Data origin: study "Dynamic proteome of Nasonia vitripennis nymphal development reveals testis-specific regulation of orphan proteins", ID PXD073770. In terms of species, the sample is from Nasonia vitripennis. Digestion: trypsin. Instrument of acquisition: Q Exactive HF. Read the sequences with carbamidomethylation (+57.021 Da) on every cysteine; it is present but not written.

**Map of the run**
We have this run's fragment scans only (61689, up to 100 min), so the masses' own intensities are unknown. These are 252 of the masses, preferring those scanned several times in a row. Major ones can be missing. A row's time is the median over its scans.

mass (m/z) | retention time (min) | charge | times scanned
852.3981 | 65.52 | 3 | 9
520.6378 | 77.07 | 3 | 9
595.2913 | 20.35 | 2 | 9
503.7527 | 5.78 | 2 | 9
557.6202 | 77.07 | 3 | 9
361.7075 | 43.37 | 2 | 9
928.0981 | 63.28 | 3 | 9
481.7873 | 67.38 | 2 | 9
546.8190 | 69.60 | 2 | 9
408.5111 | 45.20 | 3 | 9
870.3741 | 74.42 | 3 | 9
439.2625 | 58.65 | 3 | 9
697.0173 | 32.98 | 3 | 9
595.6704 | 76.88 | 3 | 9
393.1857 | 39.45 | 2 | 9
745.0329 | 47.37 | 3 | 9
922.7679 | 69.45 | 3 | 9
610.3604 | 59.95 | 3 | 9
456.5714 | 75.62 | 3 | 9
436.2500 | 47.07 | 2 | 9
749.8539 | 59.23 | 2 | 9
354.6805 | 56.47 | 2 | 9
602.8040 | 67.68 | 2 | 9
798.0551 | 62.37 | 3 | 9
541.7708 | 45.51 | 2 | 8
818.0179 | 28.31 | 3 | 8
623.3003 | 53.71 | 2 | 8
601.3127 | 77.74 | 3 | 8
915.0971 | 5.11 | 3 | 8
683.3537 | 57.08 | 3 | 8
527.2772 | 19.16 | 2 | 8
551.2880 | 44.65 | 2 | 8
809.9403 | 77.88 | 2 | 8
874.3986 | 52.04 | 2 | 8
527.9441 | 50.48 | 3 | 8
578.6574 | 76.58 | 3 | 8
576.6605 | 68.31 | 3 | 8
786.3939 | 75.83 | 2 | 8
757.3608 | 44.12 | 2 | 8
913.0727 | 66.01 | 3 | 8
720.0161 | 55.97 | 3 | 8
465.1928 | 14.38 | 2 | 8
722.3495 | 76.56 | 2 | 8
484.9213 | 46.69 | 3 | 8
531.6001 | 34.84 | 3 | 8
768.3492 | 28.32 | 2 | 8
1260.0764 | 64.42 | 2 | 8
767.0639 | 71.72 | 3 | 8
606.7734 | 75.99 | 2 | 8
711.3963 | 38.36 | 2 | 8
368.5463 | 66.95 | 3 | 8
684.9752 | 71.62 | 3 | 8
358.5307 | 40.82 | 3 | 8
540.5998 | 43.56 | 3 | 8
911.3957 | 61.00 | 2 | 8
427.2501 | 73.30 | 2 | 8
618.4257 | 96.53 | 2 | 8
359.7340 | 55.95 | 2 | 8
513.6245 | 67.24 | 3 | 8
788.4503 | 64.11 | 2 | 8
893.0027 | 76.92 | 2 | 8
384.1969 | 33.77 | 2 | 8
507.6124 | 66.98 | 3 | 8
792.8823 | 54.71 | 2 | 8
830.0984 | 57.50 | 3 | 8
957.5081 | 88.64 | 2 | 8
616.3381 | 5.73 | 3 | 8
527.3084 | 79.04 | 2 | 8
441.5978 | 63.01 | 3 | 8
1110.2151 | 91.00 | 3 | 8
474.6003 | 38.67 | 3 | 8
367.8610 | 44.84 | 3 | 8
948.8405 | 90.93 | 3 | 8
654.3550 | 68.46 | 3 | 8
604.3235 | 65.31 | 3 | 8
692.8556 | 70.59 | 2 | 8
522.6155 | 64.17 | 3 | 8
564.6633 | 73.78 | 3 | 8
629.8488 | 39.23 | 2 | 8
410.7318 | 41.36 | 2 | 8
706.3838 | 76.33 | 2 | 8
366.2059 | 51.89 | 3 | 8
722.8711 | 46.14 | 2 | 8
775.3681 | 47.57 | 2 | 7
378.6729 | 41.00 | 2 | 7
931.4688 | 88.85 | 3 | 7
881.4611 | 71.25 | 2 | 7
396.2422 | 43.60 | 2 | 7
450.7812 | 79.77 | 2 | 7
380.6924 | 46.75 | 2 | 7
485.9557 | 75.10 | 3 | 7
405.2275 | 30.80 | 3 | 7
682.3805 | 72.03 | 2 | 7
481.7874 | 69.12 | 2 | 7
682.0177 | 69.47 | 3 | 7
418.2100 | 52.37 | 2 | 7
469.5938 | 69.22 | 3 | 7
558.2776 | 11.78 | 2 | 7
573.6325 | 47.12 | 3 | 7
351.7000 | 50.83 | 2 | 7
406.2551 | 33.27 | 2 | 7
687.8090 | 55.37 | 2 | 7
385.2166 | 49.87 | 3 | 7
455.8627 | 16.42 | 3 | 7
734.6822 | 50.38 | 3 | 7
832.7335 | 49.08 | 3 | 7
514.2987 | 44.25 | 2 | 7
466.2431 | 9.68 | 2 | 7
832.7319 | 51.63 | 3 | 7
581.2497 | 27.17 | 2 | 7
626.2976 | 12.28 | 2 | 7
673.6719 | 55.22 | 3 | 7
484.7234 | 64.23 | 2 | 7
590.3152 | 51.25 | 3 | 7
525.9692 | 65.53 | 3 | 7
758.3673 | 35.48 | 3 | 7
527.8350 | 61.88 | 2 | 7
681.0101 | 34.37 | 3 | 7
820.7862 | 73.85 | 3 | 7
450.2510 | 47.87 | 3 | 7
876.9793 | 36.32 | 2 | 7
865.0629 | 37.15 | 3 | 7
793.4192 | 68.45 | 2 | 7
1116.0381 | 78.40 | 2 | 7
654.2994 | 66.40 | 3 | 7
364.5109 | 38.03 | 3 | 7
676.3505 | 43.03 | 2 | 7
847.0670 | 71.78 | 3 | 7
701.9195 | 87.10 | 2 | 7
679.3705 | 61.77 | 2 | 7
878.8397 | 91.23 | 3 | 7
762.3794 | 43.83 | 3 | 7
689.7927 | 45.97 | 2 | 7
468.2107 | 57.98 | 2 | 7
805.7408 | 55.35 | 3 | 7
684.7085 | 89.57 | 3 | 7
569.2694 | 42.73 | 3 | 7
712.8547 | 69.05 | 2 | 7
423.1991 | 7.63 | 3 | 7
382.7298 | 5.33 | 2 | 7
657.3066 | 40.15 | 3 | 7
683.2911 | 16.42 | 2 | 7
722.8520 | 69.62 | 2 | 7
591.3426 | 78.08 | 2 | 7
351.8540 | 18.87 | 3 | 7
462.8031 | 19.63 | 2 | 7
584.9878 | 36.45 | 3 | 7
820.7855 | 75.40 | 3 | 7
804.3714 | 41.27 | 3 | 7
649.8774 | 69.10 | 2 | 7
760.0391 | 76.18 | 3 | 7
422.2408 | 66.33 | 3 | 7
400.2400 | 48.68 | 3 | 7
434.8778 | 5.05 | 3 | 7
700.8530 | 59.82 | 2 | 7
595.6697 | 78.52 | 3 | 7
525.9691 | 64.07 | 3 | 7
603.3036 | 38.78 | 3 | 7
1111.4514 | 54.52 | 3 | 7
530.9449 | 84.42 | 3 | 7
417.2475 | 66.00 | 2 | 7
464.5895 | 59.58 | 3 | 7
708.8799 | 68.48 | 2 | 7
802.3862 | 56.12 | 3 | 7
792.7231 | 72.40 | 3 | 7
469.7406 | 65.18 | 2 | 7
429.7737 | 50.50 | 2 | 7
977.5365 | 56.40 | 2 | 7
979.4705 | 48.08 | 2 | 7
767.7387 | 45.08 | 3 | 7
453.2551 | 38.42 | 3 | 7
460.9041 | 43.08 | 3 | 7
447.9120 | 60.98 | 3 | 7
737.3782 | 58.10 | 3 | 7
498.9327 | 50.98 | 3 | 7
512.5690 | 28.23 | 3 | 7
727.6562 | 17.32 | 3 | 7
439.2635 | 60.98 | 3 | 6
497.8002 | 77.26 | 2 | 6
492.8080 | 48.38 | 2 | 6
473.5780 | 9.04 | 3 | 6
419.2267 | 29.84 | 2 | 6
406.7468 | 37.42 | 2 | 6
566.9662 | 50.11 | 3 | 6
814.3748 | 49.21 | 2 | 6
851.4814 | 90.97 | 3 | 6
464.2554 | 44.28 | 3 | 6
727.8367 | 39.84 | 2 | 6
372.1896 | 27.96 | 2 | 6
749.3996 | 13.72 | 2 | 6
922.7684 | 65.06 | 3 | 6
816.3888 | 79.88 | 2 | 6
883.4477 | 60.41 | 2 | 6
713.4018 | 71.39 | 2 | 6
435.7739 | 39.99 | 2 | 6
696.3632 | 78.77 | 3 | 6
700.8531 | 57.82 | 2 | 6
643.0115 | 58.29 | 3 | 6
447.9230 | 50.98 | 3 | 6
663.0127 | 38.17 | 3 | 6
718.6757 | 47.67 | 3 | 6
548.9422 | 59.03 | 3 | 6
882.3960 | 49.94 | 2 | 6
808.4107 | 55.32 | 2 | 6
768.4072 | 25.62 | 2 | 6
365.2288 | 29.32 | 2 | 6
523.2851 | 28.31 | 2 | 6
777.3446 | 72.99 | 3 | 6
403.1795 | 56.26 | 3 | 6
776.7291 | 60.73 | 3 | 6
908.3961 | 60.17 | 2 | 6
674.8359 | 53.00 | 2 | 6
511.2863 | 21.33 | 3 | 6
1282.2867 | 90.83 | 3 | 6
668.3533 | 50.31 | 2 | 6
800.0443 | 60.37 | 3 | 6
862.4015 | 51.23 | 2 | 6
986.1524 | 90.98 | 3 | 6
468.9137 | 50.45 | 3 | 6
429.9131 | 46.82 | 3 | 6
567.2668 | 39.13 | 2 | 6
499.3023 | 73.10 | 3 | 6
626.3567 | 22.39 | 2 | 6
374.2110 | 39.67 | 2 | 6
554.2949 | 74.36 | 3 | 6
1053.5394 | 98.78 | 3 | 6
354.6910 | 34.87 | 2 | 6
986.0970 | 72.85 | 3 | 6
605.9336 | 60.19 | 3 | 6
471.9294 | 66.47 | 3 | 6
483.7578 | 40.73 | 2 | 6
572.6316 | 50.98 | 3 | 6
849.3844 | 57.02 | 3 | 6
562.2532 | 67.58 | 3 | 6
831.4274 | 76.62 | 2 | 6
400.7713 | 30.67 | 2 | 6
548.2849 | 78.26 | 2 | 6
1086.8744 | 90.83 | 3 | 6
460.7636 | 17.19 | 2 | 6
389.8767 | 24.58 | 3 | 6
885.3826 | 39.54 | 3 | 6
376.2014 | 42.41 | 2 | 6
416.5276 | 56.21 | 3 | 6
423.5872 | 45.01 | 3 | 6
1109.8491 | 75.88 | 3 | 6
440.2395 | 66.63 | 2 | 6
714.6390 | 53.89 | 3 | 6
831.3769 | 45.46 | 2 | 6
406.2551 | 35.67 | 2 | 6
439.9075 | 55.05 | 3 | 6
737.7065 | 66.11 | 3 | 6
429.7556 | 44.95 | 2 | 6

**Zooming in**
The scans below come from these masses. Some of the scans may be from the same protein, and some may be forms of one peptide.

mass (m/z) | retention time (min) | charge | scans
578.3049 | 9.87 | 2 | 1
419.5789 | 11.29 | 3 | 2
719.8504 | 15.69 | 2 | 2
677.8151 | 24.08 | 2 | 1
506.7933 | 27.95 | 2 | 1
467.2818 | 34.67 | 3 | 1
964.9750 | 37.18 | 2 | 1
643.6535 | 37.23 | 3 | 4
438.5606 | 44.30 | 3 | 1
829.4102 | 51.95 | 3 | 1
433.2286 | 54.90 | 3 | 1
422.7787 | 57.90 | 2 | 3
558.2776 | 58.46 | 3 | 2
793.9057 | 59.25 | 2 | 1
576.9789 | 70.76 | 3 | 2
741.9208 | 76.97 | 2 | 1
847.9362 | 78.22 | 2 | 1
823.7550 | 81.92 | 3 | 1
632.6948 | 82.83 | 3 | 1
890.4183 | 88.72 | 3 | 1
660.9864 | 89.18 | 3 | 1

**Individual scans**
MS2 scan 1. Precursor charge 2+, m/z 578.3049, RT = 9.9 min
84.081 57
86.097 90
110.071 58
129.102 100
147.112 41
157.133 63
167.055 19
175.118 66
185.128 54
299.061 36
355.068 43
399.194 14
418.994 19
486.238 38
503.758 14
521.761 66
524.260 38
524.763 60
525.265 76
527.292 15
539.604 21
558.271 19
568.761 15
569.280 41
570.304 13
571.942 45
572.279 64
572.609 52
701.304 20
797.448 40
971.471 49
ID: IASDIEKHDK, confident, 99%
From: E3 UFM1-protein ligase 1 homolog (100123555, A0A7M7G7S8)
Matched peaks:
84.081 57 Imm-K-NH3
86.097 90 Imm-L/I
110.071 58 Imm-H
129.102 100 y1-H2O
147.112 41 y1
157.133 63 a2
167.055 19 n/a
175.118 66 n/a
185.128 54 b2
299.061 36 n/a
355.068 43 n/a
399.194 14 y3
418.994 19 n/a
486.238 38 y8++
503.758 14 n/a
521.761 66 y9++
524.260 38 n/a
524.763 60 n/a
525.265 76 n/a
527.292 15 y4
539.604 21 n/a
558.271 19 n/a
568.761 15 n/a
569.280 41 n/a
570.304 13 n/a
571.942 45 n/a
572.279 64 n/a
572.609 52 n/a
701.304 20 n/a
797.448 40 n/a
971.471 49 y8

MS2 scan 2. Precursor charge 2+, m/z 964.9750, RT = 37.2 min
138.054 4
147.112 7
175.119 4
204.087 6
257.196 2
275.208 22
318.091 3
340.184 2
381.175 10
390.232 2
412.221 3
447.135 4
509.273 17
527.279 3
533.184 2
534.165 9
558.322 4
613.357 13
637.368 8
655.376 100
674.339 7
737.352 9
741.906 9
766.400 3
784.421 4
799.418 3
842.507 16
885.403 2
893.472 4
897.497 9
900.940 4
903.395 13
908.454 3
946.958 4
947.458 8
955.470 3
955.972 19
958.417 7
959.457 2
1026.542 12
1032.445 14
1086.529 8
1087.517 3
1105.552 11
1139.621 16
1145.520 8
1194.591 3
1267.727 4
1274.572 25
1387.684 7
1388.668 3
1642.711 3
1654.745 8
ID: (ac)-SSDDSQKLELEPPADKK, confident, 99%
From: Prefoldin subunit 3 (100117571, A0A7M7LIS5)
Matched peaks:
138.054 4 n/a
147.112 7 y1
175.119 4 n/a
204.087 6 n/a
257.196 2 y2-H2O
275.208 22 y2
318.091 3 int. SDD
340.184 2 int. LEP
381.175 10 int. PPAD
390.232 2 y3
412.221 3 n/a
447.135 4 b4
509.273 17 int. PPADK
527.279 3 n/a
533.184 2 n/a
534.165 9 b5
558.322 4 y5
613.357 13 n/a
637.368 8 y6-H2O
655.376 100 y6
674.339 7 n/a
737.352 9 n/a
741.906 9 y13++
766.400 3 y7-H2O
784.421 4 y7
799.418 3 y14++
842.507 16 n/a
885.403 2 b8-H2O
893.472 4 n/a
897.497 9 y8
900.940 4 n/a
903.395 13 b8
908.454 3 n/a
946.958 4 n/a
947.458 8 n/a
955.470 3 n/a
955.972 19 p-H2O++
958.417 7 n/a
959.457 2 n/a
1026.542 12 y9
1032.445 14 b9
1086.529 8 n/a
1087.517 3 n/a
1105.552 11 n/a
1139.621 16 y10
1145.520 8 b10
1194.591 3 n/a
1267.727 4 y11
1274.572 25 b11
1387.684 7 n/a
1388.668 3 n/a
1642.711 3 n/a
1654.745 8 b15

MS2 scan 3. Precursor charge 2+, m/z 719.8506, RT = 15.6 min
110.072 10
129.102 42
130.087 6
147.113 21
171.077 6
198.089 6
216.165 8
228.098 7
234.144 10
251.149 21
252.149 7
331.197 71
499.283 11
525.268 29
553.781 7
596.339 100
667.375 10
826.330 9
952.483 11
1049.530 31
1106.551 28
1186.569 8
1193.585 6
ID: GSTSGPGNNAPPAPSK, confident, 99%
From: LIM interaction domain-containing protein (A0A7M7G138)
Matched peaks:
110.072 10 n/a
129.102 42 y1-H2O
130.087 6 y1-NH3
147.113 21 y1
171.077 6 n/a
198.089 6 n/a
216.165 8 n/a
228.098 7 b3-H2O
234.144 10 y2
251.149 21 n/a
252.149 7 n/a
331.197 71 y3
499.283 11 y5
525.268 29 y11++
553.781 7 y12++
596.339 100 y6
667.375 10 y7
826.330 9 b10-NH3
952.483 11 y10
1049.530 31 y11
1106.551 28 y12
1186.569 8 n/a
1193.585 6 y13

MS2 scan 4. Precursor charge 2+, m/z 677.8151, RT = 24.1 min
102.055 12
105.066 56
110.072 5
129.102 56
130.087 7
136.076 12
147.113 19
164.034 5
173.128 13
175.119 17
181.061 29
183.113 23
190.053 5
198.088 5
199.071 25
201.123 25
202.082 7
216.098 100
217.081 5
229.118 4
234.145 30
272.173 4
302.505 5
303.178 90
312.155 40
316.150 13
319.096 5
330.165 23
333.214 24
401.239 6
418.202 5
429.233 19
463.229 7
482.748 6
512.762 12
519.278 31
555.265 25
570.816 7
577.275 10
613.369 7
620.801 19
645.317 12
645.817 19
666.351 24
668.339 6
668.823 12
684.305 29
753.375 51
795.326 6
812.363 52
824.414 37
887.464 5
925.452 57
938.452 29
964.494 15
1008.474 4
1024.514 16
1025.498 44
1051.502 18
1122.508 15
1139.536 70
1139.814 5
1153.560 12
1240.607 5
ID: SQNSNASFGEVSK, confident, 99%
From: HMG box domain-containing protein (A0A7M7QLC5)
Matched peaks:
102.055 12 Imm-E
105.066 56 n/a
110.072 5 n/a
129.102 56 y1-H2O
130.087 7 y1-NH3
136.076 12 n/a
147.113 19 y1
164.034 5 n/a
173.128 13 n/a
175.119 17 n/a
181.061 29 n/a
183.113 23 n/a
190.053 5 n/a
198.088 5 b2-H2O
199.071 25 b2-NH3
201.123 25 n/a
202.082 7 n/a
216.098 100 b2
217.081 5 n/a
229.118 4 n/a
234.145 30 y2
272.173 4 n/a
302.505 5 n/a
303.178 90 n/a
312.155 40 n/a
316.150 13 int. EVS
319.096 5 n/a
330.165 23 n/a
333.214 24 y3
401.239 6 n/a
418.202 5 n/a
429.233 19 n/a
463.229 7 n/a
482.748 6 n/a
512.762 12 n/a
519.278 31 y5
555.265 25 n/a
570.816 7 n/a
577.275 10 n/a
613.369 7 n/a
620.801 19 n/a
645.317 12 n/a
645.817 19 n/a
666.351 24 y6
668.339 6 n/a
668.823 12 n/a
684.305 29 n/a
753.375 51 y7
795.326 6 n/a
812.363 52 n/a
824.414 37 y8
887.464 5 n/a
925.452 57 n/a
938.452 29 y9
964.494 15 n/a
1008.474 4 y10-NH3
1024.514 16 n/a
1025.498 44 y10
1051.502 18 n/a
1122.508 15 y11-NH3
1139.536 70 y11
1139.814 5 n/a
1153.560 12 n/a
1240.607 5 n/a
Another precursor seems to contribute: LSEVLQEHDQR, 2+, precursor 677.34. Ions: y1 175.119, b2 201.123, y2 303.178, b3 330.165, y3 418.202, b4 429.233, y4 555.265, y5 684.305, y6 812.363, y7 925.452, y8 1024.514, b9 1051.502, y9 1153.560

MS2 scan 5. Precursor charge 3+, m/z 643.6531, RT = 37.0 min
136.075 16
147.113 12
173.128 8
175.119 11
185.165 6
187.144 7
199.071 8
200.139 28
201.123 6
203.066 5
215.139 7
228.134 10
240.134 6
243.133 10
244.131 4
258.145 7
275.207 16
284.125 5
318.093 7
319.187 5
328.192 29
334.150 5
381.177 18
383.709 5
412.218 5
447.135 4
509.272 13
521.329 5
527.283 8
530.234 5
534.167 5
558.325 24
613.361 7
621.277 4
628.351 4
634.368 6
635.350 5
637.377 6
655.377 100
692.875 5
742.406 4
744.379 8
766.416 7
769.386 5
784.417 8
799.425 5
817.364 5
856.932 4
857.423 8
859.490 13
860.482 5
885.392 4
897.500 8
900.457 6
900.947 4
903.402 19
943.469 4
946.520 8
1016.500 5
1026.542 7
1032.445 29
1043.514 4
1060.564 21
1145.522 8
The same neutral mass as scan 2, at another charge and at about the same time. Recurring here: scan 2's y1, y2, y5, y6, y7, y8, y9 and y14++.
ID: (ac)-SSDDSQKLELEPPADKK, confident, 99%
From: Prefoldin subunit 3 (100117571, A0A7M7LIS5)
Matched peaks:
136.075 16 n/a
147.113 12 y1
173.128 8 n/a
175.119 11 n/a
185.165 6 n/a
187.144 7 n/a
199.071 8 b2-H2O
200.139 28 n/a
201.123 6 n/a
203.066 5 int. SD
215.139 7 int. LE-CO
228.134 10 n/a
240.134 6 n/a
243.133 10 int. LE
244.131 4 n/a
258.145 7 n/a
275.207 16 y2
284.125 5 int. PAD
318.093 7 int. SDD
319.187 5 y6-H2O++
328.192 29 y6++
334.150 5 n/a
381.177 18 int. PPAD
383.709 5 y7-H2O++
412.218 5 int. PADK
447.135 4 b4
509.272 13 int. PPADK
521.329 5 n/a
527.283 8 n/a
530.234 5 n/a
534.167 5 b5
558.325 24 y5
613.361 7 n/a
621.277 4 n/a
628.351 4 n/a
634.368 6 y11++
635.350 5 n/a
637.377 6 n/a
655.377 100 y6
692.875 5 n/a
742.406 4 n/a
744.379 8 n/a
766.416 7 y7-H2O
769.386 5 n/a
784.417 8 y7
799.425 5 y14++
817.364 5 n/a
856.932 4 y15++
857.423 8 n/a
859.490 13 n/a
860.482 5 n/a
885.392 4 b8-H2O
897.500 8 y8
900.457 6 y16++
900.947 4 n/a
903.402 19 b8
943.469 4 n/a
946.520 8 n/a
1016.500 5 n/a
1026.542 7 y9
1032.445 29 b9
1043.514 4 n/a
1060.564 21 n/a
1145.522 8 b10

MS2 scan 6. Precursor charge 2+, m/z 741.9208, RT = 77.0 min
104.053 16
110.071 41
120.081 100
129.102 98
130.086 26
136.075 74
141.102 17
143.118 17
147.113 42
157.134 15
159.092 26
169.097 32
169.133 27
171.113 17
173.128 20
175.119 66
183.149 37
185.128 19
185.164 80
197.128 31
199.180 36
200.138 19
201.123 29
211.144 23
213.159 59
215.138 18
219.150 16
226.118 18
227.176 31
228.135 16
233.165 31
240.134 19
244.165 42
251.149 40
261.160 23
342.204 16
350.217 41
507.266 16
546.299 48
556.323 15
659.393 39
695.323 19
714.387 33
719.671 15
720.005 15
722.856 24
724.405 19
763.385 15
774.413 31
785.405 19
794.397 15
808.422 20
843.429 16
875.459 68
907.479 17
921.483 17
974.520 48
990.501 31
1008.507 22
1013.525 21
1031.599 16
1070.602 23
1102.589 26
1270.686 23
ID: IVEASGDLIIDIPK, probable, 90%
From: Eukaryotic translation initiation factor 4 gamma 3-like (A0A7M6UG08)
Matched peaks:
104.053 16 n/a
110.071 41 n/a
120.081 100 n/a
129.102 98 y1-H2O
130.086 26 y1-NH3
136.075 74 n/a
141.102 17 n/a
143.118 17 n/a
147.113 42 y1
157.134 15 n/a
159.092 26 n/a
169.097 32 n/a
169.133 27 n/a
171.113 17 n/a
173.128 20 n/a
175.119 66 n/a
183.149 37 n/a
185.128 19 n/a
185.164 80 a2
197.128 31 n/a
199.180 36 n/a
200.138 19 n/a
201.123 29 n/a
211.144 23 n/a
213.159 59 b2
215.138 18 n/a
219.150 16 n/a
226.118 18 n/a
227.176 31 n/a
228.135 16 n/a
233.165 31 n/a
240.134 19 n/a
244.165 42 y2
251.149 40 n/a
261.160 23 n/a
342.204 16 b3
350.217 41 n/a
507.266 16 n/a
546.299 48 n/a
556.323 15 n/a
659.393 39 n/a
695.323 19 n/a
714.387 33 n/a
719.671 15 n/a
720.005 15 n/a
722.856 24 n/a
724.405 19 n/a
763.385 15 n/a
774.413 31 n/a
785.405 19 b8
794.397 15 n/a
808.422 20 n/a
843.429 16 n/a
875.459 68 n/a
907.479 17 n/a
921.483 17 n/a
974.520 48 n/a
990.501 31 n/a
1008.507 22 n/a
1013.525 21 n/a
1031.599 16 n/a
1070.602 23 y10
1102.589 26 n/a
1270.686 23 y12
Another precursor seems to contribute: IHVPLTMESIQVTDLGTNVR, 3+, precursor 741.73. Ions: y1 175.119, b2 251.149, b3 350.217, y5 546.299, y7 774.413, y8 875.459, b8 921.483, y9 974.520, y10 1102.589

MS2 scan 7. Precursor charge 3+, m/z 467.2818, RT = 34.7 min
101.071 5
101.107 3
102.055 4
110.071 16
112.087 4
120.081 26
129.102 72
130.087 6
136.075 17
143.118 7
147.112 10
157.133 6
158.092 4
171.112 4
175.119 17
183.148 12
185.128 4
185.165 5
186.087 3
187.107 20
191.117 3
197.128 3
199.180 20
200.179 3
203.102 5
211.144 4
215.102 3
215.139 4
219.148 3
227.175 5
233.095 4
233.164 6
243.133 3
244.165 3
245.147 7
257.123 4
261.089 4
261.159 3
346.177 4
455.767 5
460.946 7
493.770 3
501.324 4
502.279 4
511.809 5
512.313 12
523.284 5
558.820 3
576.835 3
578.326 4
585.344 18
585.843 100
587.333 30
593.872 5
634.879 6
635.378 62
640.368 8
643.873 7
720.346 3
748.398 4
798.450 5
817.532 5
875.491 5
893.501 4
ID: IIGLQDTDKLRK, confident, 99%
From: Thioredoxin domain-containing protein (100115610, A0A7M7G2E9)
Matched peaks:
101.071 5 Imm-Q
101.107 3 Imm-K
102.055 4 n/a
110.071 16 n/a
112.087 4 Imm-R-NH3
120.081 26 n/a
129.102 72 y1-H2O
130.087 6 y1-NH3
136.075 17 n/a
143.118 7 n/a
147.112 10 y1
157.133 6 n/a
158.092 4 n/a
171.112 4 n/a
175.119 17 n/a
183.148 12 n/a
185.128 4 n/a
185.165 5 n/a
186.087 3 n/a
187.107 20 n/a
191.117 3 n/a
197.128 3 n/a
199.180 20 a2
200.179 3 n/a
203.102 5 n/a
211.144 4 n/a
215.102 3 n/a
215.139 4 n/a
219.148 3 n/a
227.175 5 b2
233.095 4 n/a
233.164 6 n/a
243.133 3 n/a
244.165 3 n/a
245.147 7 n/a
257.123 4 n/a
261.089 4 n/a
261.159 3 n/a
346.177 4 n/a
455.767 5 n/a
460.946 7 n/a
493.770 3 y8-NH3++
501.324 4 n/a
502.279 4 y8++
511.809 5 n/a
512.313 12 n/a
523.284 5 n/a
558.820 3 y9++
576.835 3 n/a
578.326 4 y10-H2O++
585.344 18 n/a
585.843 100 n/a
587.333 30 y10++
593.872 5 n/a
634.879 6 n/a
635.378 62 n/a
640.368 8 b6
643.873 7 y11++
720.346 3 n/a
748.398 4 n/a
798.450 5 n/a
817.532 5 n/a
875.491 5 y7
893.501 4 n/a

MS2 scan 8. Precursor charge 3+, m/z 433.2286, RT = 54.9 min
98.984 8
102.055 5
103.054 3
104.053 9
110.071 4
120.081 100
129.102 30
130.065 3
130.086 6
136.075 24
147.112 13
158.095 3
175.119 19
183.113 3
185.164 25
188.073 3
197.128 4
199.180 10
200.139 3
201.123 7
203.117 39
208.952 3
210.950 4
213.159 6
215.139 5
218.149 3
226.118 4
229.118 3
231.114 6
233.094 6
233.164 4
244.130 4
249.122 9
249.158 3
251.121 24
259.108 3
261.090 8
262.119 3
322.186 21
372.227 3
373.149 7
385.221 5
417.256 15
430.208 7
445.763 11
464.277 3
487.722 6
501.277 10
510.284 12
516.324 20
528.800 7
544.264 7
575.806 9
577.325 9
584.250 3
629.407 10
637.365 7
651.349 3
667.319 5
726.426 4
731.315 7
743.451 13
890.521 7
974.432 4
ID: FMEFNLVNKR, confident, 99%
From: Prefoldin subunit 3 (100117571, A0A7M7LIS5)
Matched peaks:
98.984 8 n/a
102.055 5 Imm-E
103.054 3 n/a
104.053 9 Imm-M
110.071 4 n/a
120.081 100 Imm-F
129.102 30 n/a
130.065 3 n/a
130.086 6 n/a
136.075 24 n/a
147.112 13 n/a
158.095 3 n/a
175.119 19 y1
183.113 3 n/a
185.164 25 int. LV-CO
188.073 3 n/a
197.128 4 n/a
199.180 10 n/a
200.139 3 n/a
201.123 7 n/a
203.117 39 n/a
208.952 3 n/a
210.950 4 n/a
213.159 6 int. LV
215.139 5 n/a
218.149 3 n/a
226.118 4 n/a
229.118 3 n/a
231.114 6 n/a
233.094 6 int. ME-CO
233.164 4 n/a
244.130 4 n/a
249.122 9 n/a
249.158 3 n/a
251.121 24 a2
259.108 3 n/a
261.090 8 int. ME
262.119 3 int. FN
322.186 21 n/a
372.227 3 y6++
373.149 7 n/a
385.221 5 n/a
417.256 15 y3
430.208 7 n/a
445.763 11 y7++
464.277 3 n/a
487.722 6 n/a
501.277 10 y8-H2O++
510.284 12 y8++
516.324 20 y4
528.800 7 n/a
544.264 7 n/a
575.806 9 y9++
577.325 9 n/a
584.250 3 n/a
629.407 10 y5
637.365 7 n/a
651.349 3 n/a
667.319 5 n/a
726.426 4 y6-NH3
731.315 7 n/a
743.451 13 y6
890.521 7 y7
974.432 4 n/a

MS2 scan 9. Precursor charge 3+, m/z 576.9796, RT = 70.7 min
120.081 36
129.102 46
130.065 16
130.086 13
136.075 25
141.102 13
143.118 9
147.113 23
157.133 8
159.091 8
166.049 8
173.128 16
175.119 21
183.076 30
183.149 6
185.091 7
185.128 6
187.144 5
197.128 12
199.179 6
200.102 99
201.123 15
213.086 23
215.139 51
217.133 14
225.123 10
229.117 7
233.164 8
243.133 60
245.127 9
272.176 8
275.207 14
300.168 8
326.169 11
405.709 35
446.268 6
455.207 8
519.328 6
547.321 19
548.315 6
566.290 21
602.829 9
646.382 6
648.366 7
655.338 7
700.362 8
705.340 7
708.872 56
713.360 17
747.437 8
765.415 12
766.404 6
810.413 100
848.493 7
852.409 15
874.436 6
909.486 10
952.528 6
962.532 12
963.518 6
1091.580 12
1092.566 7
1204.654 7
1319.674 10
ID: AQIPDLENSLEMIKK, confident, 99%
From: Prefoldin subunit 3 (100117571, A0A7M7LIS5)
Matched peaks:
120.081 36 n/a
129.102 46 y1-H2O
130.065 16 n/a
130.086 13 y1-NH3
136.075 25 n/a
141.102 13 n/a
143.118 9 n/a
147.113 23 y1
157.133 8 n/a
159.091 8 n/a
166.049 8 n/a
173.128 16 n/a
175.119 21 n/a
183.076 30 b2-NH3
183.149 6 n/a
185.091 7 n/a
185.128 6 n/a
187.144 5 n/a
197.128 12 n/a
199.179 6 n/a
200.102 99 b2
201.123 15 n/a
213.086 23 n/a
215.139 51 n/a
217.133 14 n/a
225.123 10 n/a
229.117 7 n/a
233.164 8 n/a
243.133 60 n/a
245.127 9 n/a
272.176 8 n/a
275.207 14 y2
300.168 8 n/a
326.169 11 int. IPD
405.709 35 n/a
446.268 6 n/a
455.207 8 n/a
519.328 6 y4
547.321 19 n/a
548.315 6 n/a
566.290 21 n/a
602.829 9 y10++
646.382 6 n/a
648.366 7 y5
655.338 7 n/a
700.362 8 y12-NH3++
705.340 7 n/a
708.872 56 y12++
713.360 17 n/a
747.437 8 n/a
765.415 12 y13++
766.404 6 n/a
810.413 100 n/a
848.493 7 y7
852.409 15 n/a
874.436 6 n/a
909.486 10 n/a
952.528 6 n/a
962.532 12 y8
963.518 6 n/a
1091.580 12 y9
1092.566 7 n/a
1204.654 7 y10
1319.674 10 y11

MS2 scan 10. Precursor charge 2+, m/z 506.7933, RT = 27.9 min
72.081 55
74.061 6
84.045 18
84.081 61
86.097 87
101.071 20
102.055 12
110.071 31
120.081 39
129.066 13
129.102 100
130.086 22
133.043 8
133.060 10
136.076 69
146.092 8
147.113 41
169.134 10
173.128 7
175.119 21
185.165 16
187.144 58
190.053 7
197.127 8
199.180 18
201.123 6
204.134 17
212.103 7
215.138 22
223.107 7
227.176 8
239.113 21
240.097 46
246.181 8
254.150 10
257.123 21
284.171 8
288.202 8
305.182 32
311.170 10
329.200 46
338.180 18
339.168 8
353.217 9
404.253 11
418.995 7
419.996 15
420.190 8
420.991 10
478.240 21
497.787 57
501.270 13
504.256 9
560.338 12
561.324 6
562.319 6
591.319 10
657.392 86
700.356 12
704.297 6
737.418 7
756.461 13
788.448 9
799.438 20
ID: QQVPGVVTGK, confident, 99%
From: E3 UFM1-protein ligase 1 homolog (100123555, A0A7M7G7S8)
Matched peaks:
72.081 55 Imm-V
74.061 6 Imm-T
84.045 18 Imm-Q-NH3
84.081 61 Imm-K-NH3
86.097 87 n/a
101.071 20 a1
102.055 12 n/a
110.071 31 n/a
120.081 39 n/a
129.066 13 n/a
129.102 100 y1-H2O
130.086 22 y1-NH3
133.043 8 n/a
133.060 10 n/a
136.076 69 n/a
146.092 8 n/a
147.113 41 y1
169.134 10 n/a
173.128 7 n/a
175.119 21 n/a
185.165 16 n/a
187.144 58 n/a
190.053 7 n/a
197.127 8 n/a
199.180 18 n/a
201.123 6 n/a
204.134 17 y2
212.103 7 n/a
215.138 22 n/a
223.107 7 n/a
227.176 8 n/a
239.113 21 b2-H2O
240.097 46 b2-NH3
246.181 8 n/a
254.150 10 int. VPG
257.123 21 b2
284.171 8 n/a
288.202 8 n/a
305.182 32 y3
311.170 10 n/a
329.200 46 y7++
338.180 18 b3-H2O
339.168 8 b3-NH3
353.217 9 int. VPGV
404.253 11 y4
418.995 7 n/a
419.996 15 n/a
420.190 8 n/a
420.991 10 n/a
478.240 21 n/a
497.787 57 p-H2O++
501.270 13 n/a
504.256 9 n/a
560.338 12 y6
561.324 6 n/a
562.319 6 n/a
591.319 10 b6-H2O
657.392 86 y7
700.356 12 n/a
704.297 6 n/a
737.418 7 n/a
756.461 13 y8
788.448 9 n/a
799.438 20 n/a

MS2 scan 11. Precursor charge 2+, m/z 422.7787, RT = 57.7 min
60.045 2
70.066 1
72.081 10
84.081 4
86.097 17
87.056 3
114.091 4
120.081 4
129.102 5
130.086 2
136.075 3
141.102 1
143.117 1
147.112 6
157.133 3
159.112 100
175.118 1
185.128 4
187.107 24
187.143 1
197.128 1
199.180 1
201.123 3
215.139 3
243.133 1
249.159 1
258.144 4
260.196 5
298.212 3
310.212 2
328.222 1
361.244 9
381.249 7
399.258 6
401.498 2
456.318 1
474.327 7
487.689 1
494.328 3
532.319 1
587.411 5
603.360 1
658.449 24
ID: SVALLTLK, confident, 99%
From: Eukaryotic translation initiation factor 4 gamma 3-like (A0A7M6UG08)
Matched peaks:
60.045 2 a1
70.066 1 n/a
72.081 10 Imm-V
84.081 4 Imm-K-NH3
86.097 17 Imm-L/I
87.056 3 n/a
114.091 4 n/a
120.081 4 n/a
129.102 5 y1-H2O
130.086 2 y1-NH3
136.075 3 n/a
141.102 1 n/a
143.117 1 n/a
147.112 6 y1
157.133 3 int. AL-CO
159.112 100 a2
175.118 1 n/a
185.128 4 int. AL
187.107 24 b2
187.143 1 int. LT-CO
197.128 1 int. LT-H2O
199.180 1 n/a
201.123 3 n/a
215.139 3 int. LT
243.133 1 n/a
249.159 1 n/a
258.144 4 b3
260.196 5 y2
298.212 3 int. ALL
310.212 2 int. LLT-H2O
328.222 1 int. LLT
361.244 9 y3
381.249 7 n/a
399.258 6 int. ALLT
401.498 2 n/a
456.318 1 y4-H2O
474.327 7 y4
487.689 1 n/a
494.328 3 n/a
532.319 1 n/a
587.411 5 y5
603.360 1 n/a
658.449 24 y6

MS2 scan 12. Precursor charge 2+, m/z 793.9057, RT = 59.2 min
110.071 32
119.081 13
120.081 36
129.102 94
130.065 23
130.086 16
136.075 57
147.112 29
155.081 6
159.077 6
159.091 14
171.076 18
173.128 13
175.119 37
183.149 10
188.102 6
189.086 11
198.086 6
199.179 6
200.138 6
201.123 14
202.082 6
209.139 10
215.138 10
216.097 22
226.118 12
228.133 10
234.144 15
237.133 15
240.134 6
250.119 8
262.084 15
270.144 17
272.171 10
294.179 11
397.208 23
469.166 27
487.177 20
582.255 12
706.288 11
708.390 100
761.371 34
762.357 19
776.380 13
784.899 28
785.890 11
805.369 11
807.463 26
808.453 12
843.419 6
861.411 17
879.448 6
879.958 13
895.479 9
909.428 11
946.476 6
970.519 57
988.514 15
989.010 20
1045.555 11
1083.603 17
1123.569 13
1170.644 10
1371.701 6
ID: QSSNSIYVPTIYSK, confident, 99%
From: E3 UFM1-protein ligase 1 homolog (100123555, A0A7M7G7S8)
Matched peaks:
110.071 32 n/a
119.081 13 n/a
120.081 36 n/a
129.102 94 y1-H2O
130.065 23 n/a
130.086 16 y1-NH3
136.075 57 Imm-Y
147.112 29 y1
155.081 6 n/a
159.077 6 n/a
159.091 14 n/a
171.076 18 n/a
173.128 13 int. SI-CO
175.119 37 n/a
183.149 10 n/a
188.102 6 a2
189.086 11 n/a
198.086 6 b2-H2O
199.179 6 n/a
200.138 6 n/a
201.123 14 int. SI
202.082 6 int. SN
209.139 10 n/a
215.138 10 int. TI
216.097 22 b2
226.118 12 n/a
228.133 10 n/a
234.144 15 y2
237.133 15 n/a
240.134 6 n/a
250.119 8 n/a
262.084 15 n/a
270.144 17 n/a
272.171 10 n/a
294.179 11 n/a
397.208 23 y3
469.166 27 n/a
487.177 20 b5-NH3
582.255 12 n/a
706.288 11 n/a
708.390 100 y6
761.371 34 n/a
762.357 19 n/a
776.380 13 n/a
784.899 28 p-H2O++
785.890 11 n/a
805.369 11 n/a
807.463 26 y7
808.453 12 n/a
843.419 6 n/a
861.411 17 b8-H2O
879.448 6 n/a
879.958 13 n/a
895.479 9 n/a
909.428 11 n/a
946.476 6 n/a
970.519 57 y8
988.514 15 n/a
989.010 20 n/a
1045.555 11 n/a
1083.603 17 y9
1123.569 13 n/a
1170.644 10 y10
1371.701 6 y12

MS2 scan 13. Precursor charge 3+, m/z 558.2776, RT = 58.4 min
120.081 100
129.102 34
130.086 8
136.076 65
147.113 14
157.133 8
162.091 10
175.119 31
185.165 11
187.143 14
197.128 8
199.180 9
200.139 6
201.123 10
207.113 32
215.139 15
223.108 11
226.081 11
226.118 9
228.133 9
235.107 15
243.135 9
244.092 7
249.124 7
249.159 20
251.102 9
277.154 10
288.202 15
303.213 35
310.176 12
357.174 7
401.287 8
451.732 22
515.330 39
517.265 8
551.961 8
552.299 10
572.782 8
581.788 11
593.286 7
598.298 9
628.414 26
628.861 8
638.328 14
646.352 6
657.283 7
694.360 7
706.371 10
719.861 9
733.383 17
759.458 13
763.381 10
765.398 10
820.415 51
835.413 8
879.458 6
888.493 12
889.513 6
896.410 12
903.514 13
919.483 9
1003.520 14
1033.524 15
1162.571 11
ID: FSYLENVSSDLDKR, confident, 99%
From: Eukaryotic translation initiation factor 4 gamma 3-like (A0A7M6UG08)
Matched peaks:
120.081 100 Imm-F
129.102 34 n/a
130.086 8 n/a
136.076 65 Imm-Y
147.113 14 n/a
157.133 8 n/a
162.091 10 n/a
175.119 31 y1
185.165 11 n/a
187.143 14 n/a
197.128 8 n/a
199.180 9 n/a
200.139 6 n/a
201.123 10 n/a
207.113 32 a2
215.139 15 int. LE-CO
223.108 11 int. SY-CO
226.081 11 int. EN-H2O
226.118 9 n/a
228.133 9 n/a
235.107 15 b2
243.135 9 int. LE
244.092 7 int. EN
249.124 7 n/a
249.159 20 int. YL-CO
251.102 9 int. SY
277.154 10 int. YL
288.202 15 n/a
303.213 35 y2
310.176 12 n/a
357.174 7 int. LEN
401.287 8 n/a
451.732 22 y8-NH3++
515.330 39 n/a
517.265 8 y9++
551.961 8 n/a
552.299 10 n/a
572.782 8 y10-H2O++
581.788 11 y10++
593.286 7 n/a
598.298 9 n/a
628.414 26 n/a
628.861 8 n/a
638.328 14 y11++
646.352 6 y5
657.283 7 n/a
694.360 7 n/a
706.371 10 n/a
719.861 9 y12++
733.383 17 y6
759.458 13 n/a
763.381 10 y13++
765.398 10 n/a
820.415 51 y7
835.413 8 n/a
879.458 6 n/a
888.493 12 n/a
889.513 6 n/a
896.410 12 n/a
903.514 13 n/a
919.483 9 y8
1003.520 14 n/a
1033.524 15 y9
1162.571 11 y10
Another precursor seems to contribute: QNALNKDEMLNIIR, 3+, precursor 557.97. Ions: y2 288.202, y3 401.287, y4 515.330, y5 628.414, y6 759.458, y7 888.493, y8 1003.520

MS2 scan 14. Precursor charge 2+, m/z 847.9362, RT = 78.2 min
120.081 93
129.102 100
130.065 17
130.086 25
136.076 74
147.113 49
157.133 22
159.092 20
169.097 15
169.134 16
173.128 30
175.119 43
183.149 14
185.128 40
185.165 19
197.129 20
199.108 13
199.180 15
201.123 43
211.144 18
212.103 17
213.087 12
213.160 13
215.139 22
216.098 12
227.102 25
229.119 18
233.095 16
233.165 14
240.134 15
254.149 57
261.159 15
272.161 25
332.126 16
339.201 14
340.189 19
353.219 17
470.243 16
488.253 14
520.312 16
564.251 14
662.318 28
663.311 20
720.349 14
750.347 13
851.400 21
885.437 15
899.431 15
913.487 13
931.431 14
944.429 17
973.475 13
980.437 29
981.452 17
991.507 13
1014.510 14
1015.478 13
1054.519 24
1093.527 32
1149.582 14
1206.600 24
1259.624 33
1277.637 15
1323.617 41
ID: ALMTAILETSVEQCK with an M+1 precursor, confident, 99%
From: Eukaryotic translation initiation factor 4 gamma 3-like (A0A7M6UG08)
Matched peaks:
120.081 93 n/a
129.102 100 y1-H2O
130.065 17 n/a
130.086 25 y1-NH3
136.076 74 n/a
147.113 49 y1
157.133 22 a2
159.092 20 n/a
169.097 15 n/a
169.134 16 n/a
173.128 30 n/a
175.119 43 n/a
183.149 14 n/a
185.128 40 b2
185.165 19 n/a
197.129 20 n/a
199.108 13 n/a
199.180 15 n/a
201.123 43 n/a
211.144 18 n/a
212.103 17 n/a
213.087 12 n/a
213.160 13 n/a
215.139 22 n/a
216.098 12 n/a
227.102 25 n/a
229.119 18 n/a
233.095 16 n/a
233.165 14 n/a
240.134 15 n/a
254.149 57 n/a
261.159 15 n/a
272.161 25 n/a
332.126 16 n/a
339.201 14 n/a
340.189 19 n/a
353.219 17 n/a
470.243 16 b5-H2O
488.253 14 b5
520.312 16 n/a
564.251 14 y4
662.318 28 n/a
663.311 20 y5
720.349 14 n/a
750.347 13 y6
851.400 21 y7
885.437 15 n/a
899.431 15 n/a
913.487 13 n/a
931.431 14 n/a
944.429 17 n/a
973.475 13 n/a
980.437 29 y8
981.452 17 n/a
991.507 13 n/a
1014.510 14 n/a
1015.478 13 n/a
1054.519 24 n/a
1093.527 32 y9
1149.582 14 n/a
1206.600 24 y10
1259.624 33 y11-H2O
1277.637 15 y11
1323.617 41 n/a

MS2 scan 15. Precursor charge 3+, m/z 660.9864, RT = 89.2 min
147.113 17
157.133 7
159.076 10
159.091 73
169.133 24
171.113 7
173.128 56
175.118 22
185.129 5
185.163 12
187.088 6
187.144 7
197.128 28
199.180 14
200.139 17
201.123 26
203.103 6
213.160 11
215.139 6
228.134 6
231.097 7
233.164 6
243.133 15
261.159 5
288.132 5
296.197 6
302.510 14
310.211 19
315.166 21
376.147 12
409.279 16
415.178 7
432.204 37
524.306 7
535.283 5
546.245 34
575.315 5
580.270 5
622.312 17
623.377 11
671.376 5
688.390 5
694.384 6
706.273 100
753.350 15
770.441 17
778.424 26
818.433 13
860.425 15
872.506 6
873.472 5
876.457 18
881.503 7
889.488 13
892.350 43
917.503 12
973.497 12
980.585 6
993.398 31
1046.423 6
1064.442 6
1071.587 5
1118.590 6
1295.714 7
ID: VPVIVDFFATWCNPCR, confident, 99%
From: Thioredoxin domain-containing protein (100115610, A0A7M7G2E9)
Matched peaks:
147.113 17 n/a
157.133 7 n/a
159.076 10 n/a
159.091 73 Imm-W
169.133 24 a2
171.113 7 n/a
173.128 56 n/a
175.118 22 y1
185.129 5 n/a
185.163 12 int. VI-CO
187.088 6 n/a
187.144 7 n/a
197.128 28 b2
199.180 14 n/a
200.139 17 n/a
201.123 26 n/a
203.103 6 n/a
213.160 11 int. VI
215.139 6 n/a
228.134 6 n/a
231.097 7 n/a
233.164 6 n/a
243.133 15 n/a
261.159 5 n/a
288.132 5 int. TW
296.197 6 b3
302.510 14 n/a
310.211 19 int. PVI
315.166 21 n/a
376.147 12 n/a
409.279 16 b4
415.178 7 y3-NH3
432.204 37 y3
524.306 7 int. PVIVD
535.283 5 n/a
546.245 34 y4
575.315 5 n/a
580.270 5 n/a
622.312 17 n/a
623.377 11 b6
671.376 5 int. PVIVDF
688.390 5 n/a
694.384 6 n/a
706.273 100 y5
753.350 15 n/a
770.441 17 b7
778.424 26 n/a
818.433 13 n/a
860.425 15 n/a
872.506 6 n/a
873.472 5 n/a
876.457 18 n/a
881.503 7 n/a
889.488 13 n/a
892.350 43 y6
917.503 12 b8
973.497 12 n/a
980.585 6 n/a
993.398 31 y7
1046.423 6 y8-H2O
1064.442 6 y8
1071.587 5 b10-H2O
1118.590 6 n/a
1295.714 7 n/a

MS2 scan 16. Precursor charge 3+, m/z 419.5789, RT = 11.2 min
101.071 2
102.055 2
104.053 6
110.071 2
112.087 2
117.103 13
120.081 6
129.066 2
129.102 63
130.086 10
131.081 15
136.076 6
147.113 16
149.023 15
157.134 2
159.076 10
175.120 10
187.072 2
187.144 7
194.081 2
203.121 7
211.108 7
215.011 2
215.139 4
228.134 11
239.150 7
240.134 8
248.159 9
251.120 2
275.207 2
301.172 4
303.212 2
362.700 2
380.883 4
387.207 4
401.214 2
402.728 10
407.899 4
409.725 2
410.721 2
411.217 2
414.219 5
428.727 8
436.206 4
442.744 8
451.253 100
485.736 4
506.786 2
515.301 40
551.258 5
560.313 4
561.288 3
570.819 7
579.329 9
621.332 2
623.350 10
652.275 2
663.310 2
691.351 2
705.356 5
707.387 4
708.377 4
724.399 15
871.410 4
ID: not identified

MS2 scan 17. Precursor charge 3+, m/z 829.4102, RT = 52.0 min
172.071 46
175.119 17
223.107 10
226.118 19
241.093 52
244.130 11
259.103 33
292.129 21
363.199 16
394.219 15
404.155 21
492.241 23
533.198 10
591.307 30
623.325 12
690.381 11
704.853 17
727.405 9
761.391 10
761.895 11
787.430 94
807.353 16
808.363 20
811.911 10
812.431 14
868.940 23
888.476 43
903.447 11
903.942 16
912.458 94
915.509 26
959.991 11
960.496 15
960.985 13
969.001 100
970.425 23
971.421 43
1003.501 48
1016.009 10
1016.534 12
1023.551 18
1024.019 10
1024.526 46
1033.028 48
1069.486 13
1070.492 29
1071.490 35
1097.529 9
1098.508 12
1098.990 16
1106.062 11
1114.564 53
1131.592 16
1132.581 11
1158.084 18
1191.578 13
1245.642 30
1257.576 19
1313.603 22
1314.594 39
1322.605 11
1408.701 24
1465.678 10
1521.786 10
ID: NGSYQLSNTLYNKDTPVVETSR, confident, 99%
From: Eukaryotic translation initiation factor 4 gamma 3-like (A0A7M6UG08)
Matched peaks:
172.071 46 b2
175.119 17 y1
223.107 10 n/a
226.118 19 n/a
241.093 52 b3-H2O
244.130 11 n/a
259.103 33 b3
292.129 21 int. YQ
363.199 16 y3
394.219 15 y7++
404.155 21 b4-H2O
492.241 23 y4
533.198 10 b5-NH3
591.307 30 y5
623.325 12 y11++
690.381 11 y6
704.853 17 y12++
727.405 9 n/a
761.391 10 y13++
761.895 11 y13++ M+1
787.430 94 y7
807.353 16 n/a
808.363 20 n/a
811.911 10 y14++
812.431 14 n/a
868.940 23 y15++
888.476 43 y8
903.447 11 y16-H2O++
903.942 16 y16-NH3++
912.458 94 y16++
915.509 26 n/a
959.991 11 y17-H2O++
960.496 15 y17-NH3++
960.985 13 n/a
969.001 100 y17++
970.425 23 n/a
971.421 43 n/a
1003.501 48 y9
1016.009 10 n/a
1016.534 12 n/a
1023.551 18 n/a
1024.019 10 y18-H2O++
1024.526 46 y18-NH3++
1033.028 48 y18++
1069.486 13 n/a
1070.492 29 n/a
1071.490 35 n/a
1097.529 9 n/a
1098.508 12 n/a
1098.990 16 n/a
1106.062 11 y19-NH3++
1114.564 53 y19++
1131.592 16 y10
1132.581 11 n/a
1158.084 18 y20++
1191.578 13 n/a
1245.642 30 y11
1257.576 19 n/a
1313.603 22 n/a
1314.594 39 n/a
1322.605 11 n/a
1408.701 24 y12
1465.678 10 n/a
1521.786 10 y13
Another precursor seems to contribute: AATVGWVYGDSTSGQR, 2+, precursor 827.90. Ions: b3 244.130, y8 807.353, y9 970.425, y10 1069.486

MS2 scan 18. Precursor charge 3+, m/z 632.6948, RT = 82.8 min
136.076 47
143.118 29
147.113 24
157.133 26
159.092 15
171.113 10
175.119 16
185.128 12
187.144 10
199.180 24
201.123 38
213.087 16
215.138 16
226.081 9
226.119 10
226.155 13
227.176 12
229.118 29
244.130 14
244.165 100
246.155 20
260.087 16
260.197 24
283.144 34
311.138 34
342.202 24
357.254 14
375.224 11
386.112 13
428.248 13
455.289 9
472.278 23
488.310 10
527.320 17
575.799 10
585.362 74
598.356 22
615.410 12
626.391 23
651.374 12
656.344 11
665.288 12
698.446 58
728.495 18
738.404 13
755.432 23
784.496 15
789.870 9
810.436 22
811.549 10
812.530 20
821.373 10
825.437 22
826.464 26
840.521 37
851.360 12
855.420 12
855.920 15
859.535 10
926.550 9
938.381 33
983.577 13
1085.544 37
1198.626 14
Compared with scan 6, this peptide measures about 413.24 Da heavier. Shared peaks include that scan's y1 and y2. Shifted by that mass: that scan's b2 to 626.391 (b6 here), b3 to 755.432 (b7 here), b8 to 1198.626 (b12 here).
ID: GLDKIVEASGDLIIDIPK, confident, 99%
From: Eukaryotic translation initiation factor 4 gamma 3-like (A0A7M6UG08)
Matched peaks:
136.076 47 n/a
143.118 29 a2
147.113 24 y1
157.133 26 n/a
159.092 15 n/a
171.113 10 b2
175.119 16 n/a
185.128 12 n/a
187.144 10 n/a
199.180 24 n/a
201.123 38 n/a
213.087 16 n/a
215.138 16 n/a
226.081 9 n/a
226.119 10 n/a
226.155 13 y2-H2O
227.176 12 n/a
229.118 29 n/a
244.130 14 n/a
244.165 100 y2
246.155 20 n/a
260.087 16 int. SGD
260.197 24 n/a
283.144 34 n/a
311.138 34 n/a
342.202 24 int. IVE
357.254 14 y3
375.224 11 n/a
386.112 13 n/a
428.248 13 n/a
455.289 9 int. DLII
472.278 23 y4
488.310 10 n/a
527.320 17 b5
575.799 10 n/a
585.362 74 y5
598.356 22 n/a
615.410 12 n/a
626.391 23 b6
651.374 12 n/a
656.344 11 n/a
665.288 12 n/a
698.446 58 y6
728.495 18 n/a
738.404 13 b7-NH3
755.432 23 b7
784.496 15 n/a
789.870 9 n/a
810.436 22 n/a
811.549 10 n/a
812.530 20 n/a
821.373 10 n/a
825.437 22 n/a
826.464 26 b8
840.521 37 n/a
851.360 12 n/a
855.420 12 n/a
855.920 15 n/a
859.535 10 n/a
926.550 9 y8
938.381 33 n/a
983.577 13 y9
1085.544 37 b11
1198.626 14 b12

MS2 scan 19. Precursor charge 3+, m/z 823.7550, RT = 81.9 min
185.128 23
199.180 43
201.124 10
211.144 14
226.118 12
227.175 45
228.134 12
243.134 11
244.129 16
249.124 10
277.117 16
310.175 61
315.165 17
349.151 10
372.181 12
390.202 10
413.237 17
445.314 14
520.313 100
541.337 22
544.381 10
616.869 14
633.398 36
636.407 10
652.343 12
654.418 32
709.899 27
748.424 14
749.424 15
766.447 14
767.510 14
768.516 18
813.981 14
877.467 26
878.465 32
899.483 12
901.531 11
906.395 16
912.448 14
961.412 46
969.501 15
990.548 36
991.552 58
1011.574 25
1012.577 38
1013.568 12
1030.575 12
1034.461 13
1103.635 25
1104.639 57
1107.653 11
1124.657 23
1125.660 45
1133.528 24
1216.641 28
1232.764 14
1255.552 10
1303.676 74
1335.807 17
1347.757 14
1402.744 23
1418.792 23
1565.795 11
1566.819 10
ID: ALNSFLEEYVSGEEDIEVAVKK, probable, 90%
From: Eukaryotic translation initiation factor 4 gamma 3-like (A0A7M6UG08)
Matched peaks:
185.128 23 b2
199.180 43 n/a
201.124 10 n/a
211.144 14 n/a
226.118 12 n/a
227.175 45 n/a
228.134 12 n/a
243.134 11 n/a
244.129 16 n/a
249.124 10 n/a
277.117 16 n/a
310.175 61 n/a
315.165 17 n/a
349.151 10 n/a
372.181 12 n/a
390.202 10 n/a
413.237 17 n/a
445.314 14 y4
520.313 100 n/a
541.337 22 n/a
544.381 10 y5
616.869 14 n/a
633.398 36 n/a
636.407 10 n/a
652.343 12 y12++
654.418 32 n/a
709.899 27 n/a
748.424 14 n/a
749.424 15 n/a
766.447 14 n/a
767.510 14 n/a
768.516 18 n/a
813.981 14 n/a
877.467 26 n/a
878.465 32 n/a
899.483 12 n/a
901.531 11 y8
906.395 16 n/a
912.448 14 y16++
961.412 46 n/a
969.501 15 n/a
990.548 36 n/a
991.552 58 n/a
1011.574 25 n/a
1012.577 38 y9-H2O
1013.568 12 n/a
1030.575 12 y9
1034.461 13 n/a
1103.635 25 n/a
1104.639 57 n/a
1107.653 11 n/a
1124.657 23 n/a
1125.660 45 n/a
1133.528 24 n/a
1216.641 28 y11
1232.764 14 n/a
1255.552 10 n/a
1303.676 74 y12
1335.807 17 n/a
1347.757 14 n/a
1402.744 23 y13
1418.792 23 n/a
1565.795 11 y14
1566.819 10 n/a
Another precursor seems to contribute: LLADKLLEDIPIYK, 2+, precursor 822.49. Ions: b2 227.175, y2 310.175, b4 413.237, y4 520.313, b5 541.337, y5 633.398, b6 654.418, y6 748.424, y7 877.467, y8 990.548, b9 1011.574, y9 1103.635, b10 1124.657

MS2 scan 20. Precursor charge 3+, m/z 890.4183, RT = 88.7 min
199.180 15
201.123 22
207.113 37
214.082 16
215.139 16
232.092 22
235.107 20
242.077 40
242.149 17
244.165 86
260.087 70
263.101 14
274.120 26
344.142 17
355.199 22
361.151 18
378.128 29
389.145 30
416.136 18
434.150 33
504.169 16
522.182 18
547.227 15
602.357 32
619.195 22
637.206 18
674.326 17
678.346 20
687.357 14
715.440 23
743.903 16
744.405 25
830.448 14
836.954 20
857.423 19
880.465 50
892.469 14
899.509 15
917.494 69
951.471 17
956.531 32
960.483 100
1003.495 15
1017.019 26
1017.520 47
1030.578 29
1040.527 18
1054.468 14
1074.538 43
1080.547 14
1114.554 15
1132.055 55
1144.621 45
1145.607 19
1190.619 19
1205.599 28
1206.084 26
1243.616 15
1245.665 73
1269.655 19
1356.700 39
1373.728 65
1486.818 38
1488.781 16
ID: DGSFDDICSWIQTNISDITKEPK, confident, 99%
From: Eukaryotic translation initiation factor 4 gamma 3-like (A0A7M6UG08)
Matched peaks:
199.180 15 n/a
201.123 22 int. IS
207.113 37 int. SF-CO
214.082 16 n/a
215.139 16 int. IT
232.092 22 a3
235.107 20 int. SF
242.077 40 b3-H2O
242.149 17 y4-H2O++
244.165 86 y2
260.087 70 b3
263.101 14 int. FD
274.120 26 int. IC
344.142 17 n/a
355.199 22 y3-H2O
361.151 18 int. ICS
378.128 29 int. FDD
389.145 30 b4-H2O
416.136 18 int. CSW-H2O
434.150 33 int. CSW
504.169 16 b5-H2O
522.182 18 b5
547.227 15 n/a
602.357 32 y5
619.195 22 b6-H2O
637.206 18 b6
674.326 17 n/a
678.346 20 n/a
687.357 14 y12++
715.440 23 y6
743.903 16 y13++
744.405 25 y13++ M+1
830.448 14 y7
836.954 20 y14++
857.423 19 n/a
880.465 50 y15++
892.469 14 n/a
899.509 15 n/a
917.494 69 y8
951.471 17 y16-H2O++
956.531 32 n/a
960.483 100 y16++
1003.495 15 n/a
1017.019 26 y17++
1017.520 47 y17++ M+1
1030.578 29 y9
1040.527 18 n/a
1054.468 14 n/a
1074.538 43 y18++
1080.547 14 n/a
1114.554 15 n/a
1132.055 55 y19++
1144.621 45 y10
1145.607 19 n/a
1190.619 19 n/a
1205.599 28 y20++
1206.084 26 n/a
1243.616 15 n/a
1245.665 73 y11
1269.655 19 n/a
1356.700 39 y12-NH3
1373.728 65 y12
1486.818 38 y13
1488.781 16 n/a

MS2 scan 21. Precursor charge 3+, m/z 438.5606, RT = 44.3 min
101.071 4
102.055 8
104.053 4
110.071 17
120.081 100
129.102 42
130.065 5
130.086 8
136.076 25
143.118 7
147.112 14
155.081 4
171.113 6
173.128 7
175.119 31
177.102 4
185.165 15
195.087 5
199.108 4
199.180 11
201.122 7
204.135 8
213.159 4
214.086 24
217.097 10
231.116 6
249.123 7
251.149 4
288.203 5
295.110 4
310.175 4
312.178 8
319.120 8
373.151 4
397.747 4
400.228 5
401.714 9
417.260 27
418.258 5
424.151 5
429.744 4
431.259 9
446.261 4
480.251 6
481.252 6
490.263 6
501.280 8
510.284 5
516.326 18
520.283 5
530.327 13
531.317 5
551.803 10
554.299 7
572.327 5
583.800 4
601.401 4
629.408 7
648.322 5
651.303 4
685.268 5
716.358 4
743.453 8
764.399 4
Compared with scan 8, this peptide measures about 16.00 Da heavier. The peaks in common include scan 8's y1, y3, y4, y5, y6 and y8++. Shifted by that mass, divided by the ion's charge: that scan's y9++ to 583.800.
ID: FM(ox)EFNLVNKR, confident, 99%
From: Prefoldin subunit 3 (100117571, A0A7M7LIS5)
Matched peaks:
101.071 4 n/a
102.055 8 Imm-E
104.053 4 Imm-M
110.071 17 n/a
120.081 100 Imm-F
129.102 42 n/a
130.065 5 n/a
130.086 8 n/a
136.076 25 n/a
143.118 7 n/a
147.112 14 n/a
155.081 4 n/a
171.113 6 n/a
173.128 7 n/a
175.119 31 y1
177.102 4 n/a
185.165 15 n/a
195.087 5 n/a
199.108 4 n/a
199.180 11 n/a
201.122 7 n/a
204.135 8 n/a
213.159 4 n/a
214.086 24 n/a
217.097 10 n/a
231.116 6 n/a
249.123 7 n/a
251.149 4 n/a
288.203 5 n/a
295.110 4 b2
310.175 4 n/a
312.178 8 n/a
319.120 8 n/a
373.151 4 n/a
397.747 4 n/a
400.228 5 y3-NH3
401.714 9 n/a
417.260 27 y3
418.258 5 n/a
424.151 5 b3
429.744 4 n/a
431.259 9 n/a
446.261 4 n/a
480.251 6 n/a
481.252 6 n/a
490.263 6 n/a
501.280 8 y8-H2O++
510.284 5 y8++
516.326 18 y4
520.283 5 n/a
530.327 13 n/a
531.317 5 n/a
551.803 10 y9-CH4SO++
554.299 7 n/a
572.327 5 n/a
583.800 4 y9++
601.401 4 n/a
629.408 7 y5
648.322 5 n/a
651.303 4 n/a
685.268 5 b5
716.358 4 n/a
743.453 8 y6
764.399 4 n/a

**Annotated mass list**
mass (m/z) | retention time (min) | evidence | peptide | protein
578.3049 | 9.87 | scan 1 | IASDIEKHDK | E3 UFM1-protein ligase 1 homolog (A0A7M7G7S8)
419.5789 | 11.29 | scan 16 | no label | -
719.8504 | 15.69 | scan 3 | GSTSGPGNNAPPAPSK | LIM interaction domain-containing protein (A0A7M7G138)
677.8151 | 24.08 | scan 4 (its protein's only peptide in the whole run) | SQNSNASFGEVSK | HMG box domain-containing protein (A0A7M7QLC5) (rests on one peptide)
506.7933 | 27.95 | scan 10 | QQVPGVVTGK | E3 UFM1-protein ligase 1 homolog (A0A7M7G7S8)
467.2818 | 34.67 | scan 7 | IIGLQDTDKLRK | Thioredoxin domain-containing protein (A0A7M7G2E9)
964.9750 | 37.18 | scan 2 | (ac)-SSDDSQKLELEPPADKK | Prefoldin subunit 3 (A0A7M7LIS5)
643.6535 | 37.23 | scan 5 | (ac)-SSDDSQKLELEPPADKK | Prefoldin subunit 3 (A0A7M7LIS5)
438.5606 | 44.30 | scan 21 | FM(ox)EFNLVNKR | Prefoldin subunit 3 (A0A7M7LIS5)
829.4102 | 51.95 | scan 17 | NGSYQLSNTLYNKDTPVVETSR | Eukaryotic translation initiation factor 4 gamma 3-like (A0A7M6UG08)
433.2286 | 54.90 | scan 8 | FMEFNLVNKR | Prefoldin subunit 3 (A0A7M7LIS5)
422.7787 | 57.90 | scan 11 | SVALLTLK | Eukaryotic translation initiation factor 4 gamma 3-like (A0A7M6UG08)
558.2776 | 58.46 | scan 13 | FSYLENVSSDLDKR | Eukaryotic translation initiation factor 4 gamma 3-like (A0A7M6UG08)
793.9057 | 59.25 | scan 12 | QSSNSIYVPTIYSK | E3 UFM1-protein ligase 1 homolog (A0A7M7G7S8)
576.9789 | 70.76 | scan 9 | AQIPDLENSLEMIKK | Prefoldin subunit 3 (A0A7M7LIS5)
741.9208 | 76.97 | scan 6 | IVEASGDLIIDIPK | Eukaryotic translation initiation factor 4 gamma 3-like (A0A7M6UG08)
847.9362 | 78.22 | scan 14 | ALMTAILETSVEQCK with an M+1 precursor | Eukaryotic translation initiation factor 4 gamma 3-like (A0A7M6UG08)
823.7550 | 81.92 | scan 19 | ALNSFLEEYVSGEEDIEVAVKK | Eukaryotic translation initiation factor 4 gamma 3-like (A0A7M6UG08)
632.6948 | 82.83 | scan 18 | GLDKIVEASGDLIIDIPK | Eukaryotic translation initiation factor 4 gamma 3-like (A0A7M6UG08)
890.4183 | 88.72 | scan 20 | DGSFDDICSWIQTNISDITKEPK | Eukaryotic translation initiation factor 4 gamma 3-like (A0A7M6UG08)
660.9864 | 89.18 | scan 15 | VPVIVDFFATWCNPCR | Thioredoxin domain-containing protein (A0A7M7G2E9)

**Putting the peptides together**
- Scans 1, 10 and 12: 3 peptides of E3 UFM1-protein ligase 1 homolog (100123555, A0A7M7G7S8). These scans cover residues 97-106 and 229-252 of its 766 residues.
- Scans 2, 5, 8, 9 and 21: 3 peptides of Prefoldin subunit 3 (100117571, A0A7M7LIS5). These scans cover residues 2-18, 61-70 and 75-89 of its 192 residues.
- Scans 6, 11, 13, 14, 17, 18, 19 and 20: 8 peptides of Eukaryotic translation initiation factor 4 gamma 3-like (A0A7M6UG08). These scans cover residues 674-687, 720-741, 774-795, 848-865, 983-1005, 1009-1023 and 1106-1113 of its 1131 residues.
- Scans 7 and 15: 2 peptides of Thioredoxin domain-containing protein (100115610, A0A7M7G2E9). These scans cover residues 49-64 and 118-129 of its 137 residues.